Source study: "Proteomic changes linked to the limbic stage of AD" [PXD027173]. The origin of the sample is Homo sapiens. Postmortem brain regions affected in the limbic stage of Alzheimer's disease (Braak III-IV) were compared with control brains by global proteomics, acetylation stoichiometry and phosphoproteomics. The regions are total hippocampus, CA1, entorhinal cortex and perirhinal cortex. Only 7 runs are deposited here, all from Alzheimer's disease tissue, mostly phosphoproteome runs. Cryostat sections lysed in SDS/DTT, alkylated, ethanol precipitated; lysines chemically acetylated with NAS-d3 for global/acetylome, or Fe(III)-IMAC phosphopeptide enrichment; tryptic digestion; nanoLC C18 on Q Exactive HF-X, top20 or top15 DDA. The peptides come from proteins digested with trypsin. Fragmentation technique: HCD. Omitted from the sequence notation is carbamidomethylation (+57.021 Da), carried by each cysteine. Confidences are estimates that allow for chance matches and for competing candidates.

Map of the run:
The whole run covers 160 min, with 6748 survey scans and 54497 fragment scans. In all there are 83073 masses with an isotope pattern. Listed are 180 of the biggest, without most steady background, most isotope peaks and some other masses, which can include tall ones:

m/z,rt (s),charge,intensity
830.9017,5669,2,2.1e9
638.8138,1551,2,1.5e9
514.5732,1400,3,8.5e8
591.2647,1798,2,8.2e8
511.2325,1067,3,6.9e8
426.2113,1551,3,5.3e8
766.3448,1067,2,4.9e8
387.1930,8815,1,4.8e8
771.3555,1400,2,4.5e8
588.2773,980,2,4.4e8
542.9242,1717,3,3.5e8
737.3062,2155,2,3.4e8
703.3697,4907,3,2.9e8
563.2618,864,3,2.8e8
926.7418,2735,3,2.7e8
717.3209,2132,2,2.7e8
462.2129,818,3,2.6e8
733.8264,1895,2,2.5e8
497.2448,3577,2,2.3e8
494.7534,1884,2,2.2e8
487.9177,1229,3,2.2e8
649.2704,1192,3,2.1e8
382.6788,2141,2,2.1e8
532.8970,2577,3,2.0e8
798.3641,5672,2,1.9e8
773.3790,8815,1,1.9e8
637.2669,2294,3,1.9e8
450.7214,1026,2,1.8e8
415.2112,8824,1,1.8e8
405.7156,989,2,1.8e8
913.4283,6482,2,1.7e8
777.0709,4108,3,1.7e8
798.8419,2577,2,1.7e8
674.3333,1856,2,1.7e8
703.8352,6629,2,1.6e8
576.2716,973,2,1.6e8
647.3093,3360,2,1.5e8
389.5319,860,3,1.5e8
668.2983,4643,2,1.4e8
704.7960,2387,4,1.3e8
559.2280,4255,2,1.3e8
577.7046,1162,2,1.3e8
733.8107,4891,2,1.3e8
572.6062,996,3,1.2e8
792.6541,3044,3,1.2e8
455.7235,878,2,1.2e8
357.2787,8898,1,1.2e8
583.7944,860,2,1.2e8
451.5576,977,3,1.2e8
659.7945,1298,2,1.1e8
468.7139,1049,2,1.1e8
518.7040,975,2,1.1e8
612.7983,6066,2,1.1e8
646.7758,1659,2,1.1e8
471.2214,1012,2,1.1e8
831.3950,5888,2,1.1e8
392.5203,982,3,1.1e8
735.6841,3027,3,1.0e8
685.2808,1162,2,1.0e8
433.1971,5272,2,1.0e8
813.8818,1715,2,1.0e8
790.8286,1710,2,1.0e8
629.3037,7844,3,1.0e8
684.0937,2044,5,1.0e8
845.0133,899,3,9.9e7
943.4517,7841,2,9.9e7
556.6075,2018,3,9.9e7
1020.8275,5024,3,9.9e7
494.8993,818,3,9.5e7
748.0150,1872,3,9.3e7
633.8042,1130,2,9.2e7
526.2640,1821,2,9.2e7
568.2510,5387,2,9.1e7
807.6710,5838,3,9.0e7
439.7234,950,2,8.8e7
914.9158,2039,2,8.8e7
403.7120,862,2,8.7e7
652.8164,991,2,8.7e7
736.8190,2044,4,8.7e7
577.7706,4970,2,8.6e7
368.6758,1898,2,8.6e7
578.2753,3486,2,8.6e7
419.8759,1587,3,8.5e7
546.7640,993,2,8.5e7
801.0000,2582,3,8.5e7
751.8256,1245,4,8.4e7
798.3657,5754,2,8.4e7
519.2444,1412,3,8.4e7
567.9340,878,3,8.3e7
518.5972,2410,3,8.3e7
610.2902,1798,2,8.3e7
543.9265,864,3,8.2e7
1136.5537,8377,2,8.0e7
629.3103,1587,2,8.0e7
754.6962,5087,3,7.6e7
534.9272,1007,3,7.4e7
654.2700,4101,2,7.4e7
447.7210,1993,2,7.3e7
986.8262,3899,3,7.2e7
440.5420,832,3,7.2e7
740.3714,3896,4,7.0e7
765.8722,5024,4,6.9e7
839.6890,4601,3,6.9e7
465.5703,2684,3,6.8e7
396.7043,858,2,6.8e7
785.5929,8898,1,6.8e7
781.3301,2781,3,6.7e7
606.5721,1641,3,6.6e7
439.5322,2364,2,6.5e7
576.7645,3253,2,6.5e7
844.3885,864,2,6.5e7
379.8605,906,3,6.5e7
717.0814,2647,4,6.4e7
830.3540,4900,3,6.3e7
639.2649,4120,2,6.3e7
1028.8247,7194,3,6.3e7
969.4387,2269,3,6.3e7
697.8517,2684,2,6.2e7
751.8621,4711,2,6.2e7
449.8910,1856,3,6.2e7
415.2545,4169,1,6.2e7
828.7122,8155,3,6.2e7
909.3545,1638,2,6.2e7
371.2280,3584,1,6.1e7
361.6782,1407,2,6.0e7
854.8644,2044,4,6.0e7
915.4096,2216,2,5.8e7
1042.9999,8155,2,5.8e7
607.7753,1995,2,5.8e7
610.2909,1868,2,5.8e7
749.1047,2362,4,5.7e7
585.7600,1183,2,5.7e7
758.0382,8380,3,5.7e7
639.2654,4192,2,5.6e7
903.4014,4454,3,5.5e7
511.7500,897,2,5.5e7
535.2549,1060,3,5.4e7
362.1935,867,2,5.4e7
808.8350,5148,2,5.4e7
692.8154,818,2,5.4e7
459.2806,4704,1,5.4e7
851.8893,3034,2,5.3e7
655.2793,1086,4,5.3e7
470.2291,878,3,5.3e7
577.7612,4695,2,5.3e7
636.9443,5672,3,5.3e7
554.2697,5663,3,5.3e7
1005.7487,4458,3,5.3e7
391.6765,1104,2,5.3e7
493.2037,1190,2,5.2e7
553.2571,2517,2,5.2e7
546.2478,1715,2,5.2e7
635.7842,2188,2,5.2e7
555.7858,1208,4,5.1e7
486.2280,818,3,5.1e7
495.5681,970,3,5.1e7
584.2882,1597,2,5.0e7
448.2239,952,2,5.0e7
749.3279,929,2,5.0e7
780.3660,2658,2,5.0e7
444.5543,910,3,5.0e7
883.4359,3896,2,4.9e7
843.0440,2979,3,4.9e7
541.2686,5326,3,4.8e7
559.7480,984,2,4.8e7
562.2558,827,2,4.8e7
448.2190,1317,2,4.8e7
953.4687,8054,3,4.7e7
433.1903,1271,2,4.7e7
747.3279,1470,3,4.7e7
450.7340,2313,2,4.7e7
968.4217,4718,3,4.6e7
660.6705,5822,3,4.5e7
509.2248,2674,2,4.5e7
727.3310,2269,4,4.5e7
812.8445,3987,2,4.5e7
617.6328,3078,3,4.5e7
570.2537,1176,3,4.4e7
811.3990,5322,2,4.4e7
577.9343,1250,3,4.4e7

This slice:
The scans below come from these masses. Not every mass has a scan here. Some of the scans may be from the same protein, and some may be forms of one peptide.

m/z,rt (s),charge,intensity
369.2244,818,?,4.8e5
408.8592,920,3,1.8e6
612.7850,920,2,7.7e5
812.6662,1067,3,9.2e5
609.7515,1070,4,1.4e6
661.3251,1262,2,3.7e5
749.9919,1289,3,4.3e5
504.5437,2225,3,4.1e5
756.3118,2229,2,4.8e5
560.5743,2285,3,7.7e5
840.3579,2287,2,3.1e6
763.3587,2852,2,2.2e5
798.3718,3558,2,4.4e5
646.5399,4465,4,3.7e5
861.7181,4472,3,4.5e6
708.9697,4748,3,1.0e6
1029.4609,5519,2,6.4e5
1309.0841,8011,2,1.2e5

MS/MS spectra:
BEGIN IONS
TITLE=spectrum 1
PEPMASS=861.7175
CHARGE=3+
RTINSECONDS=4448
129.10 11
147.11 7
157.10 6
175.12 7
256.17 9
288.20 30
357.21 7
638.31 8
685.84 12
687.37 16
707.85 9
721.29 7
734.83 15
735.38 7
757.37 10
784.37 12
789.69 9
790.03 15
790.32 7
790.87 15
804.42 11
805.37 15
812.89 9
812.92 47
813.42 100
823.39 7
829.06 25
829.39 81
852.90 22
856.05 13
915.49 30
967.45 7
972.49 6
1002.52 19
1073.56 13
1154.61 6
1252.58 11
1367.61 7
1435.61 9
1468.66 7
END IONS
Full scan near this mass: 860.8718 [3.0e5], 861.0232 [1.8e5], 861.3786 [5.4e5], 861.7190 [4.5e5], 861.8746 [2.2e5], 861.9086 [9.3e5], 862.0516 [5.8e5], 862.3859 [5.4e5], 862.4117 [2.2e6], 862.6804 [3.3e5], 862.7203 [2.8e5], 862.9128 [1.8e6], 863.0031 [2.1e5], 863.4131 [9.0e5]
Matches:
* TDGEAS[+79.9663]PLKEAEIREDEEEVEK: weak
* T[+79.9663]DGEASPLKEAEIREDEEEVEK: very weak
From: Voltage-dependent R-type calcium channel subunit alpha-1E (CACNA1E, Q15878), if the peptide is right
Fragment matches (first sequence):
  129.10 y(1)-H2O+
  147.11 y(1)+
  357.21 y(3)-H2O+
  638.31 y(10)++
  789.69 y(20)+++
  790.03 y(20)+++ M+1
  829.06 prec-H3PO4+++
  856.05 prec-NH3+++

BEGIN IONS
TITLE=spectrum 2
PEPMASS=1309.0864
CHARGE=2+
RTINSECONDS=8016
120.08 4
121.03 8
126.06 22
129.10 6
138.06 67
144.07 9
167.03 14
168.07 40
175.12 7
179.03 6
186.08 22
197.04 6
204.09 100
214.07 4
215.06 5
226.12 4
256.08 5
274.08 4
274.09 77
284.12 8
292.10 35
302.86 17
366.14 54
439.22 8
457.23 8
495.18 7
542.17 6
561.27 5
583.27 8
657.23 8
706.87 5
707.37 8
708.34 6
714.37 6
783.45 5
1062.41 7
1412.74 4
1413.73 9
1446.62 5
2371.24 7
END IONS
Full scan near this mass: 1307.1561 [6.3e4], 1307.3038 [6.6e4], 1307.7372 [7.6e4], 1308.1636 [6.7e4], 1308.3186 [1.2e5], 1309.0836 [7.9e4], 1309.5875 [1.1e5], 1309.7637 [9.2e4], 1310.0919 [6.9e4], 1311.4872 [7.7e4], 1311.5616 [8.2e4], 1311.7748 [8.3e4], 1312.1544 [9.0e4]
Matches:
* [+42.0106]-AETLSGLGDSGAAGAAALSSASS[+79.9663]ETGTR: very weak
* [+42.0106]-AETLSGLGDSGAAGAAALSSASSET[+79.9663]GTR: very weak
* [+42.0106]-AETLSGLGDSGAAGAAALSSAS[+79.9663]SETGTR: very weak
* [+42.0106]-AETLSGLGDSGAAGAAALSSASSETGT[+79.9663]R: very weak
From: Scaffold attachment factor B1 (SAFB, Q15424), if the peptide is right
Fragment matches (first sequence):
  175.12 y(1)+
  439.22 b(4)-H2O+
  457.23 b(4)+
  583.27 b(6)-H2O+
  714.37 b(7)+
  1062.41 y(10)+

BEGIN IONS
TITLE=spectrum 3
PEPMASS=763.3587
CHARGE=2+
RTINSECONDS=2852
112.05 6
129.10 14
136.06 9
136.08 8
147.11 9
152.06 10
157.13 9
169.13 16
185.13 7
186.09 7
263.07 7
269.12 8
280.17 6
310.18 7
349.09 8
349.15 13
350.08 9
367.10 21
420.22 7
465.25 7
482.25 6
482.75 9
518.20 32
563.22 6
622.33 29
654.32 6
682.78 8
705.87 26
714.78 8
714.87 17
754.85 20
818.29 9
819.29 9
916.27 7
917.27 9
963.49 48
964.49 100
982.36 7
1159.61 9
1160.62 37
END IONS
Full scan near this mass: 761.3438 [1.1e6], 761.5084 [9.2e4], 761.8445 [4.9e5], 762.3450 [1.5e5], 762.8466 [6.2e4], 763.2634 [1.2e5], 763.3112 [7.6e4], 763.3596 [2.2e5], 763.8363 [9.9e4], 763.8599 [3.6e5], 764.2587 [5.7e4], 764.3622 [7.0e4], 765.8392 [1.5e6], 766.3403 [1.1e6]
Matches:
* QGT[+79.9663]PVPASGQAAAYK: strong
From: Voltage-dependent R-type calcium channel subunit alpha-1E (CACNA1E, Q15878)
Fragment matches:
  129.10 y(1)-H2O+
  136.08 immonium Y
  147.11 y(1)+
  186.09 b(2)+
  269.12 b(3)-H3PO4+
  310.18 y(2)+
  349.09 b(3)-H2O+
  350.08 b(3)-NH3+
  367.10 b(3)+
  465.25 b(5)-H3PO4+
  482.25 y(10)++
  563.22 b(5)+
  963.49 y(10)+
  1159.61 y(12)+

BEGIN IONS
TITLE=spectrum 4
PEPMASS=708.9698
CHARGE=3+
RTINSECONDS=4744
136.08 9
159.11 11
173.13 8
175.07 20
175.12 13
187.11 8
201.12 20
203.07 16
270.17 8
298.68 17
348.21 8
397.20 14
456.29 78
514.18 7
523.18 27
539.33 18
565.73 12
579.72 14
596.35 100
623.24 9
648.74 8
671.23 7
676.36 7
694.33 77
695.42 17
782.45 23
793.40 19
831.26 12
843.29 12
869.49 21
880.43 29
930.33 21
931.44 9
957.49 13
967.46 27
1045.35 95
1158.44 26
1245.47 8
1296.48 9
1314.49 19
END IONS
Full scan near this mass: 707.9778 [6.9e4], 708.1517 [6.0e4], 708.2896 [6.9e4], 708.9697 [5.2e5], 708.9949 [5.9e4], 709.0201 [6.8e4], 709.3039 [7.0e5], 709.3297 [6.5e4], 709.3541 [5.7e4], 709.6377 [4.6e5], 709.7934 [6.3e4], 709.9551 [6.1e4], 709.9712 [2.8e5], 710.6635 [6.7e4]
Matches:
* DSSDEHCVDISSVGT[+79.9663]PLAR: very strong
From: Voltage-dependent R-type calcium channel subunit alpha-1E (CACNA1E, Q15878)
Fragment matches:
  159.11 internal SV-CO
  173.13 internal IS-CO
  175.07 a(2)+
  175.12 y(1)+
  187.11 internal SV
  201.12 internal IS
  203.07 b(2)+
  270.17 y(5)-H3PO4++
  298.68 y(6)-H3PO4++
  348.21 y(7)-H3PO4++
  397.20 y(7)++
  456.29 y(4)+
  514.18 b(9)-H2O++
  523.18 b(9)++
  539.33 y(5)-H3PO4+
  579.72 b(10)++
  596.35 y(6)-H3PO4+
  623.24 b(11)++
  671.23 b(6)+
  694.33 y(6)+
  695.42 y(7)-H3PO4+
  782.45 y(8)-H3PO4+
  793.40 y(7)+
  831.26 b(7)+
  869.49 y(9)-H3PO4+
  880.43 y(8)+
  930.33 b(8)+
  967.46 y(9)+
  1045.35 b(9)+
  1158.44 b(10)+
  1245.47 b(11)+
  1314.49 b(12)-H2O+

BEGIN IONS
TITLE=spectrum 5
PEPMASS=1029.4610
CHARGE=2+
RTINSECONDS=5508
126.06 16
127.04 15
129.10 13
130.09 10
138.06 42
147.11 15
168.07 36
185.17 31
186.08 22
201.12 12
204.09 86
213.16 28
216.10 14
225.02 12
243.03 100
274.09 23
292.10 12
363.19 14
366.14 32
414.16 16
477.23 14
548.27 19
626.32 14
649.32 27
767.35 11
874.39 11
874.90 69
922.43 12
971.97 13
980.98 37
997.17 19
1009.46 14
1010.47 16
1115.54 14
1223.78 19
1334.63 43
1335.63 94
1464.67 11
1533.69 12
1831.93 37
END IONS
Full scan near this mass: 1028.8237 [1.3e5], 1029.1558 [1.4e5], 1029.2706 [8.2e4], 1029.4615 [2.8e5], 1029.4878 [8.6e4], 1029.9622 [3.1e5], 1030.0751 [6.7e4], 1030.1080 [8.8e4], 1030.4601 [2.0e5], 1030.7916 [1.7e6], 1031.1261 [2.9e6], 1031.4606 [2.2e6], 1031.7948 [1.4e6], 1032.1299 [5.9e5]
Matches:
* VISQS[+79.9663]EPDLSCITANTDK: moderate
* VIS[+79.9663]QSEPDLSCITANTDK: very weak
From: Voltage-dependent R-type calcium channel subunit alpha-1E (CACNA1E, Q15878)
Fragment matches (first sequence):
  129.10 y(1)-H2O+
  130.09 y(1)-NH3+
  147.11 y(1)+
  185.17 a(2)+
  213.16 b(2)+
  363.19 y(3)+
  477.23 y(4)+
  548.27 y(5)+
  626.32 b(6)-H3PO4+
  649.32 y(6)+
  874.39 y(16)-H3PO4++
  922.43 y(8)+
  1009.46 y(9)+
  1010.47 y(9)+ M+1
  1334.63 y(12)+

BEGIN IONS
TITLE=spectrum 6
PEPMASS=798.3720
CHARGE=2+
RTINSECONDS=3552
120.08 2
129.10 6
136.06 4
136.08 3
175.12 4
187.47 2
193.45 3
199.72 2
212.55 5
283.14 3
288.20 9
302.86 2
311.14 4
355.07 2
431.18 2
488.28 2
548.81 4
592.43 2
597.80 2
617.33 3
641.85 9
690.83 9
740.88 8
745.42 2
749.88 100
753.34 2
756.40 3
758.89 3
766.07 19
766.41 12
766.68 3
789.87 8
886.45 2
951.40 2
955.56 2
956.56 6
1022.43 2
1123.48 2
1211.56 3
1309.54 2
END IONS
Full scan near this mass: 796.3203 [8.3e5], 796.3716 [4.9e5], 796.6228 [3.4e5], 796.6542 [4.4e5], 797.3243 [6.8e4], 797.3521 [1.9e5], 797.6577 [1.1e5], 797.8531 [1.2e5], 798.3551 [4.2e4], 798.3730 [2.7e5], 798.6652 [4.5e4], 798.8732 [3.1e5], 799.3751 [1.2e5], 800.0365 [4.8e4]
Matches:
* TDGEAS[+79.9663]PLKEAEIR: weak
* T[+79.9663]DGEASPLKEAEIR: weak
From: Voltage-dependent R-type calcium channel subunit alpha-1E (CACNA1E, Q15878)
Fragment matches (first sequence):
  175.12 y(1)+
  288.20 y(2)+
  488.28 y(4)+
  617.33 y(5)+
  745.42 y(6)+
  753.34 b(8)-H3PO4+
  955.56 y(8)+

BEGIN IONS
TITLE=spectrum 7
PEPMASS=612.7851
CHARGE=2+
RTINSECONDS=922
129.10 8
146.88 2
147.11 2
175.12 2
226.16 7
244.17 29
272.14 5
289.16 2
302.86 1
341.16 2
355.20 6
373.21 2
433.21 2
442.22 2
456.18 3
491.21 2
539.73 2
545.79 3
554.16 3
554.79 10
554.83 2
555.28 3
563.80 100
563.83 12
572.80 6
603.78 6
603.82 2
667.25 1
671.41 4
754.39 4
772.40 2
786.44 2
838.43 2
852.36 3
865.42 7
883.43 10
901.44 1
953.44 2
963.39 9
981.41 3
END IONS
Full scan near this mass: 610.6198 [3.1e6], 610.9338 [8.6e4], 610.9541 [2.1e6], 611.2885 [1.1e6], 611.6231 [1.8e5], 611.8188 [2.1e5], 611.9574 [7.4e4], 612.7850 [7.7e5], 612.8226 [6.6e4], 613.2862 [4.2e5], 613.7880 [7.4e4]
Matches:
* RDS[+79.9663]DLGKEPK: very strong
From: Leiomodin-1 (LMOD1, P29536)
Fragment matches:
  129.10 y(1)-H2O+
  147.11 y(1)+
  226.16 y(2)-H2O+
  244.17 y(2)+
  272.14 b(2)+
  341.16 b(3)-H3PO4+
  355.20 y(3)-H2O+
  373.21 y(3)+
  442.22 b(8)-H3PO4++
  456.18 b(4)-H3PO4+
  491.21 b(8)++
  539.73 b(9)++
  554.16 b(4)+
  563.80 prec-H3PO4++
  603.78 prec-H2O++
  667.25 b(5)+
  671.41 y(6)+
  754.39 b(7)-H3PO4+
  786.44 y(7)+
  852.36 b(7)+
  883.43 b(8)-H3PO4+
  953.44 y(8)+
  963.39 b(8)-H2O+
  981.41 b(8)+

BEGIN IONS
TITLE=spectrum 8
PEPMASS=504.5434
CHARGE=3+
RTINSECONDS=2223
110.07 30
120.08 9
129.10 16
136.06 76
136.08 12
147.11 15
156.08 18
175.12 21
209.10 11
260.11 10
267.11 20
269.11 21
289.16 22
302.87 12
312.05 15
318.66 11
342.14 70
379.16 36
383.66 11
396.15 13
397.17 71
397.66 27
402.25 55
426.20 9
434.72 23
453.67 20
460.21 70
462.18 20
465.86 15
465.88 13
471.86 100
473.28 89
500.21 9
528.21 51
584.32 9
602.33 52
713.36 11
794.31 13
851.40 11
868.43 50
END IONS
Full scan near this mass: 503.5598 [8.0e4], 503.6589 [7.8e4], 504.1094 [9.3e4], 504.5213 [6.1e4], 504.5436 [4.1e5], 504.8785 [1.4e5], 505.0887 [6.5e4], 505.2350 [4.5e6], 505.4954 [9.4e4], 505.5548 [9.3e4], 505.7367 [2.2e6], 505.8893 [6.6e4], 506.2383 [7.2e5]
Matches:
* HMQMSS[+79.9663]QEALNR: weak
* HMQMS[+79.9663]SQEALNR: weak
From: Voltage-dependent R-type calcium channel subunit alpha-1E (CACNA1E, Q15878)
Fragment matches (first sequence):
  110.07 immonium H
  175.12 y(1)+
  260.11 internal MQ
  269.11 b(2)+
  289.16 y(2)+
  379.16 b(3)-H2O+
  397.17 b(3)+
  402.25 y(3)+
  473.28 y(4)+
  500.21 a(4)+
  528.21 b(4)+
  584.32 y(5)-H2O+
  602.33 y(5)+
  713.36 y(6)-NH3+

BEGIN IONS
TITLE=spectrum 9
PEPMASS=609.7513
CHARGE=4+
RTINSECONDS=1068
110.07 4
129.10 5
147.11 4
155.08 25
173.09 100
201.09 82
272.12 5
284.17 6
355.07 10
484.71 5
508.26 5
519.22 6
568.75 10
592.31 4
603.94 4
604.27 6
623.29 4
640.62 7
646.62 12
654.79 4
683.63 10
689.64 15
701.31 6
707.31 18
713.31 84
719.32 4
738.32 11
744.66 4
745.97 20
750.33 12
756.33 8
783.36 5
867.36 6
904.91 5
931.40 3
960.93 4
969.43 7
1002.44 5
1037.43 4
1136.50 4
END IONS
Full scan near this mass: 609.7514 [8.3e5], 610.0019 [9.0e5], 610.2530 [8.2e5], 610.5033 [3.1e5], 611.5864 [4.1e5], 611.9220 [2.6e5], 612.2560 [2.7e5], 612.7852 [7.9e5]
Matches:
* AEAEENEKETAVS[+79.9663]TEDDSHHK: strong
From: SPARC-like protein 1 (SPARCL1, Q14515)
Fragment matches:
  110.07 immonium H
  129.10 y(1)-H2O+
  147.11 y(1)+
  173.09 a(2)+
  201.09 b(2)+
  272.12 b(3)+
  284.17 y(2)+
  484.71 y(8)++
  508.26 y(4)+
  519.22 y(9)-H3PO4++
  568.75 y(10)-H3PO4++
  604.27 y(11)-H3PO4++
  623.29 y(5)+
  654.79 y(12)-H3PO4++
  719.32 y(13)-H3PO4++
  738.32 y(6)+
  745.97 y(19)+++
  783.36 y(14)-H3PO4++
  867.36 y(7)+
  904.91 y(16)-H3PO4++
  969.43 y(17)-H3PO4++
  1037.43 y(9)-H3PO4+
  1136.50 y(10)-H3PO4+

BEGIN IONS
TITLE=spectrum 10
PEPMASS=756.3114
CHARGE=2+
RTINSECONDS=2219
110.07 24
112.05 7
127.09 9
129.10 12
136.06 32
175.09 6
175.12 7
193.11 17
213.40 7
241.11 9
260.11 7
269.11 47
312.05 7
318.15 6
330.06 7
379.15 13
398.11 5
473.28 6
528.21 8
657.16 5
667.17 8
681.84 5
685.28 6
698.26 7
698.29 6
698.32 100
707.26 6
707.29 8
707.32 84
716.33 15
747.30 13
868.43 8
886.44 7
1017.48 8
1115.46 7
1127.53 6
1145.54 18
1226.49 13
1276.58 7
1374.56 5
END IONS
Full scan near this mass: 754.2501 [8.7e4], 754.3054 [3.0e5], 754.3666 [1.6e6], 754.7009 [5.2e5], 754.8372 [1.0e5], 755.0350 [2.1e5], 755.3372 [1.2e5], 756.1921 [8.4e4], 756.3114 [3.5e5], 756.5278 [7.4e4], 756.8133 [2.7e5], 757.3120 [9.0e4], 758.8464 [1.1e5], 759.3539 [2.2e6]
Matches:
* HMQMS[+79.9663]SQEALNR: weak
* HMQMSS[+79.9663]QEALNR: weak
From: Voltage-dependent R-type calcium channel subunit alpha-1E (CACNA1E, Q15878)
Fragment matches (first sequence):
  110.07 immonium H
  175.12 y(1)+
  241.11 a(2)+
  260.11 internal MQ
  269.11 b(2)+
  379.15 b(3)-H2O+
  473.28 y(4)+
  528.21 b(4)+
  707.32 prec-H3PO4++
  747.30 prec-H2O++
  886.44 y(8)-H3PO4+
  1017.48 y(9)-H3PO4+
  1115.46 y(9)+
  1145.54 y(10)-H3PO4+
  1226.49 y(10)-NH3+
  1276.58 y(11)-H3PO4+
  1374.56 y(11)+

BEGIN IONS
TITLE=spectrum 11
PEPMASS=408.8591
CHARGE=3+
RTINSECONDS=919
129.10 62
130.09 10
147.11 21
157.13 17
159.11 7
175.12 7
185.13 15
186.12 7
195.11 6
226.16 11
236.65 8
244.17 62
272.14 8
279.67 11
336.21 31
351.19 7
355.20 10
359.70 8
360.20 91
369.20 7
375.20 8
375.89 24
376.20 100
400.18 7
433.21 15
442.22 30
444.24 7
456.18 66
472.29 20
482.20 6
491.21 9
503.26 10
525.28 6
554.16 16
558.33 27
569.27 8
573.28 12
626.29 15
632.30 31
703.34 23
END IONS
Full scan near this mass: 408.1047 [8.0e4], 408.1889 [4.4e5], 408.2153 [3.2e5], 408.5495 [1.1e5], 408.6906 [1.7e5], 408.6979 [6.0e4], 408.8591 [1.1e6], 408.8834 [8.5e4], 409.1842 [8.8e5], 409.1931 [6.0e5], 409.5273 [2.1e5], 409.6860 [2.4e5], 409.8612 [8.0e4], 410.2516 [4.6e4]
Same neutral mass as scan 7, at another charge and at about the same time. Shared peaks include scan 7's b(2)+, b(4)+, b(8)++, y(1)+ and y(2)+.
Matches:
* RDS[+79.9663]DLGKEPK: very strong
From: Leiomodin-1 (LMOD1, P29536)
Fragment matches:
  129.10 y(1)-H2O+
  130.09 y(1)-NH3+
  147.11 y(1)+
  186.12 internal GK
  226.16 y(2)-H2O+
  244.17 y(2)+
  272.14 b(2)+
  279.67 y(5)++
  336.21 y(6)++
  355.20 y(3)-H2O+
  376.20 prec-H3PO4+++
  442.22 b(8)-H3PO4++
  456.18 b(4)-H3PO4+
  482.20 b(8)-H2O++
  491.21 b(8)++
  554.16 b(4)+
  558.33 y(5)+
  569.27 b(5)-H3PO4+
  626.29 b(6)-H3PO4+

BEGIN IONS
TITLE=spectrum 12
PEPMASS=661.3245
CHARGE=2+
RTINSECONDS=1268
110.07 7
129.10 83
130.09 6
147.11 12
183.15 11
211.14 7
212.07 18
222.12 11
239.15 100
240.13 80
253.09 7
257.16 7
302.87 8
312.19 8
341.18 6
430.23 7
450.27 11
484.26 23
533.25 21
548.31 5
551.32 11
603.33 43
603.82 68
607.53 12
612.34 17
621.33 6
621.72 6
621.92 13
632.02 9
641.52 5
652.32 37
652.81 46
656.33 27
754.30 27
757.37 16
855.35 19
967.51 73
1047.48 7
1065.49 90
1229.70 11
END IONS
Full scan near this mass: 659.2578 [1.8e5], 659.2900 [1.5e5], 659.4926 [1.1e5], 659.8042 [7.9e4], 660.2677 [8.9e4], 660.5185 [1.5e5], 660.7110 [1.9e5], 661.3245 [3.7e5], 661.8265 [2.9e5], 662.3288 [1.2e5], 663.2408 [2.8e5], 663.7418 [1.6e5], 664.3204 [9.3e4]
Matches:
* QKPITPET[+79.9663]AEK: very strong
From: Cell division control protein 42 homolog (CDC42, P60953)
Fragment matches:
  129.10 y(1)-H2O+
  130.09 y(1)-NH3+
  147.11 y(1)+
  183.15 internal PI-CO
  211.14 internal PI
  239.15 b(2)-H2O+
  240.13 b(2)-NH3+
  257.16 b(2)+
  312.19 internal PIT
  430.23 y(4)-H3PO4+
  450.27 b(4)-NH3+
  484.26 y(9)-H3PO4++
  533.25 y(9)++
  548.31 y(10)-H3PO4++
  551.32 b(5)-NH3+
  612.34 prec-H3PO4++
  652.32 prec-H2O++
  652.81 prec-NH3++
  656.33 y(6)-H3PO4+
  754.30 y(6)+
  757.37 y(7)-H3PO4+
  855.35 y(7)+
  967.51 y(9)-H3PO4+
  1047.48 y(9)-H2O+
  1065.49 y(9)+

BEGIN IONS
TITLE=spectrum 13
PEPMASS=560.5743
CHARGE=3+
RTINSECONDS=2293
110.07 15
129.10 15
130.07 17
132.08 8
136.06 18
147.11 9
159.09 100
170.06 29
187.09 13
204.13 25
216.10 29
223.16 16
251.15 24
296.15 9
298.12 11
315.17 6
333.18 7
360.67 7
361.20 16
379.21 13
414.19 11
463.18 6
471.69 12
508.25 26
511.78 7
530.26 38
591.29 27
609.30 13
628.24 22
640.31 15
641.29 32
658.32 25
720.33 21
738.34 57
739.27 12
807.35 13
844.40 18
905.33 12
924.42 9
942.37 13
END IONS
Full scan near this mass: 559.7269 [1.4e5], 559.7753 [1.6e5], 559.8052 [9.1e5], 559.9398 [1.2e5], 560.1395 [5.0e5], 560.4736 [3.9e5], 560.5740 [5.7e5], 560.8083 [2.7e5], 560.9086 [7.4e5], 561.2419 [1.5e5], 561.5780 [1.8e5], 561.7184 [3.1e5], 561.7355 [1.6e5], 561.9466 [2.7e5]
Matches:
* HIQETEWQS[+79.9663]QEGK: very strong
From: SPARC-like protein 1 (SPARCL1, Q14515)
Fragment matches:
  110.07 immonium H
  129.10 y(1)-H2O+
  147.11 y(1)+
  159.09 immonium W
  204.13 y(2)+
  223.16 a(2)+
  251.15 b(2)+
  296.15 b(5)-H2O++
  315.17 y(3)-H2O+
  333.18 y(3)+
  360.67 b(6)-H2O++
  361.20 b(3)-H2O+
  379.21 b(3)+
  463.18 y(7)-NH3++
  471.69 y(7)++
  508.25 b(4)+
  530.26 y(5)-H3PO4+
  591.29 b(5)-H2O+
  609.30 b(5)+
  628.24 y(5)+
  658.32 y(6)-H3PO4+
  720.33 b(6)-H2O+
  738.34 b(6)+
  739.27 y(6)-NH3+
  844.40 y(7)-H3PO4+
  924.42 b(7)+
  942.37 y(7)+

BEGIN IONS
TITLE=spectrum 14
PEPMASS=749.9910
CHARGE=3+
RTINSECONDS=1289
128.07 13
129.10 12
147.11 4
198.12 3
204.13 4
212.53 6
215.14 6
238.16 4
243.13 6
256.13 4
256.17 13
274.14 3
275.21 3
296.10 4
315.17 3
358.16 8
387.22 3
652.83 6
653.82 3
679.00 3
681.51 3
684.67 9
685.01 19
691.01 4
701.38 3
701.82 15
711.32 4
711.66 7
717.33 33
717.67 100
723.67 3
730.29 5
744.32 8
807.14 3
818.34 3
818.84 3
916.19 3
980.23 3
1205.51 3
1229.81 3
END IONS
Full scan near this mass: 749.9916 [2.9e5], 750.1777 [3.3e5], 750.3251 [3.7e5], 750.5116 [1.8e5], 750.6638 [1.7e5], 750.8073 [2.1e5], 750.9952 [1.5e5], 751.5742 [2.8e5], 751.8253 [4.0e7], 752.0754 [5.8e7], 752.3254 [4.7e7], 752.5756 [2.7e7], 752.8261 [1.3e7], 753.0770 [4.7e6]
Matches:
* SSVLKS[+79.9663]KEESHEQS[+79.9663]AEQGK: weak
* SSVLKSKEES[+79.9663]HEQS[+79.9663]AEQGK: weak
* SSVLKS[+79.9663]KEES[+79.9663]HEQSAEQGK: very weak
From: SPARC-like protein 1 (SPARCL1, Q14515)
Fragment matches (first sequence):
  129.10 y(1)-H2O+
  147.11 y(1)+
  204.13 y(2)+
  256.13 b(3)-H2O+
  274.14 b(3)+
  315.17 y(3)-NH3+
  387.22 b(4)+
  711.32 b(12)++
  717.33 prec-H3PO4+++
  744.32 prec-NH3+++
  818.34 y(14)-H3PO4++
  818.84 y(14)-H3PO4++ M+1

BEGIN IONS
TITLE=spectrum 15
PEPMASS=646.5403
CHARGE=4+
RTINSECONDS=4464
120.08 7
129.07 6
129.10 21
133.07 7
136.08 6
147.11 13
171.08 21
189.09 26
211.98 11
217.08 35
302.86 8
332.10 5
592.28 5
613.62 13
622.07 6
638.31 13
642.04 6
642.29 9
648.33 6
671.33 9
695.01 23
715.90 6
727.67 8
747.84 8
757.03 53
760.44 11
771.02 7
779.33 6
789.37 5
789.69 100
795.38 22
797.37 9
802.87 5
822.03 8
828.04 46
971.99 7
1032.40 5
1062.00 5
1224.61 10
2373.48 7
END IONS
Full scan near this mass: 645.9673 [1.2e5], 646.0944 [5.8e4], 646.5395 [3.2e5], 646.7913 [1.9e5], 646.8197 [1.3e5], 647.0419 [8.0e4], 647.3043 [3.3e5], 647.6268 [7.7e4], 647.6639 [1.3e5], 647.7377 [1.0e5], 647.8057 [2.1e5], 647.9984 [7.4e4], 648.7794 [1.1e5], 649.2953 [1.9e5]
Matches:
* TDGEAS[+79.9663]PLKEAEIREDEEEVEK: strong
From: Voltage-dependent R-type calcium channel subunit alpha-1E (CACNA1E, Q15878)
Fragment matches:
  129.10 y(1)-H2O+
  147.11 y(1)+
  189.09 a(2)+
  217.08 b(2)+
  638.31 y(10)++
  642.04 prec-H2O++++
  642.29 prec-NH3++++
  648.33 y(16)+++
  727.67 y(18)+++
  789.37 b(14)++
  789.69 y(20)+++
  802.87 y(13)++
  828.04 y(21)+++
  971.99 y(16)++

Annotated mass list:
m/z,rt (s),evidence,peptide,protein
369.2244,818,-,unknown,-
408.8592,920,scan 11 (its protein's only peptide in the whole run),RDS[+79.9663]DLGKEPK,LMOD1 (rests on one peptide)
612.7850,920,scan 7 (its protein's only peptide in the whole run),RDS[+79.9663]DLGKEPK,LMOD1 (rests on one peptide)
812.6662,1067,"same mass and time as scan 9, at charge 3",AEAEENEKETAVS[+79.9663]TEDDSHHK,SPARCL1
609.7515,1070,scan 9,AEAEENEKETAVS[+79.9663]TEDDSHHK,SPARCL1
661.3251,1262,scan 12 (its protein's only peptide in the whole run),QKPITPET[+79.9663]AEK,CDC42 (rests on one peptide)
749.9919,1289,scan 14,SSVLKS[+79.9663]KEESHEQS[+79.9663]AEQGK (site uncertain),SPARCL1
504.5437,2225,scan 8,HMQMSS[+79.9663]QEALNR (site uncertain),CACNA1E
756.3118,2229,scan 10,HMQMS[+79.9663]SQEALNR (site uncertain),CACNA1E
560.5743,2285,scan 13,HIQETEWQS[+79.9663]QEGK,SPARCL1
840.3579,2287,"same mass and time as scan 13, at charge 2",HIQETEWQS[+79.9663]QEGK,SPARCL1
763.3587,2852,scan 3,QGT[+79.9663]PVPASGQAAAYK,CACNA1E
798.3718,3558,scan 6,TDGEAS[+79.9663]PLKEAEIR (site uncertain),CACNA1E
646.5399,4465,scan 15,TDGEAS[+79.9663]PLKEAEIREDEEEVEK,CACNA1E
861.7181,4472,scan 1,TDGEAS[+79.9663]PLKEAEIREDEEEVEK (only a guess),"CACNA1E, if the peptide is right"
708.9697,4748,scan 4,DSSDEHCVDISSVGT[+79.9663]PLAR,CACNA1E
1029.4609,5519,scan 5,VISQS[+79.9663]EPDLSCITANTDK (site uncertain),CACNA1E
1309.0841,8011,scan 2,[+42.0106]-AETLSGLGDSGAAGAAALSSASS[+79.9663]ETGTR (only a guess),"SAFB, if the peptide is right"

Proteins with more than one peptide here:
- Scans 3, 4, 5, 6, 8, 10 and 15: 6 peptides of Voltage-dependent R-type calcium channel subunit alpha-1E (CACNA1E, Q15878). These scans cover residues 26-40, 426-444, 788-799, 1045-1062 and 1092-1113 of its 2313 residues. Scan 1 may belong here too.
- Scans 9, 13 and 14: 3 peptides of SPARC-like protein 1 (SPARCL1, Q14515). These scans cover residues 47-67, 71-89 and 287-299 of its 664 residues.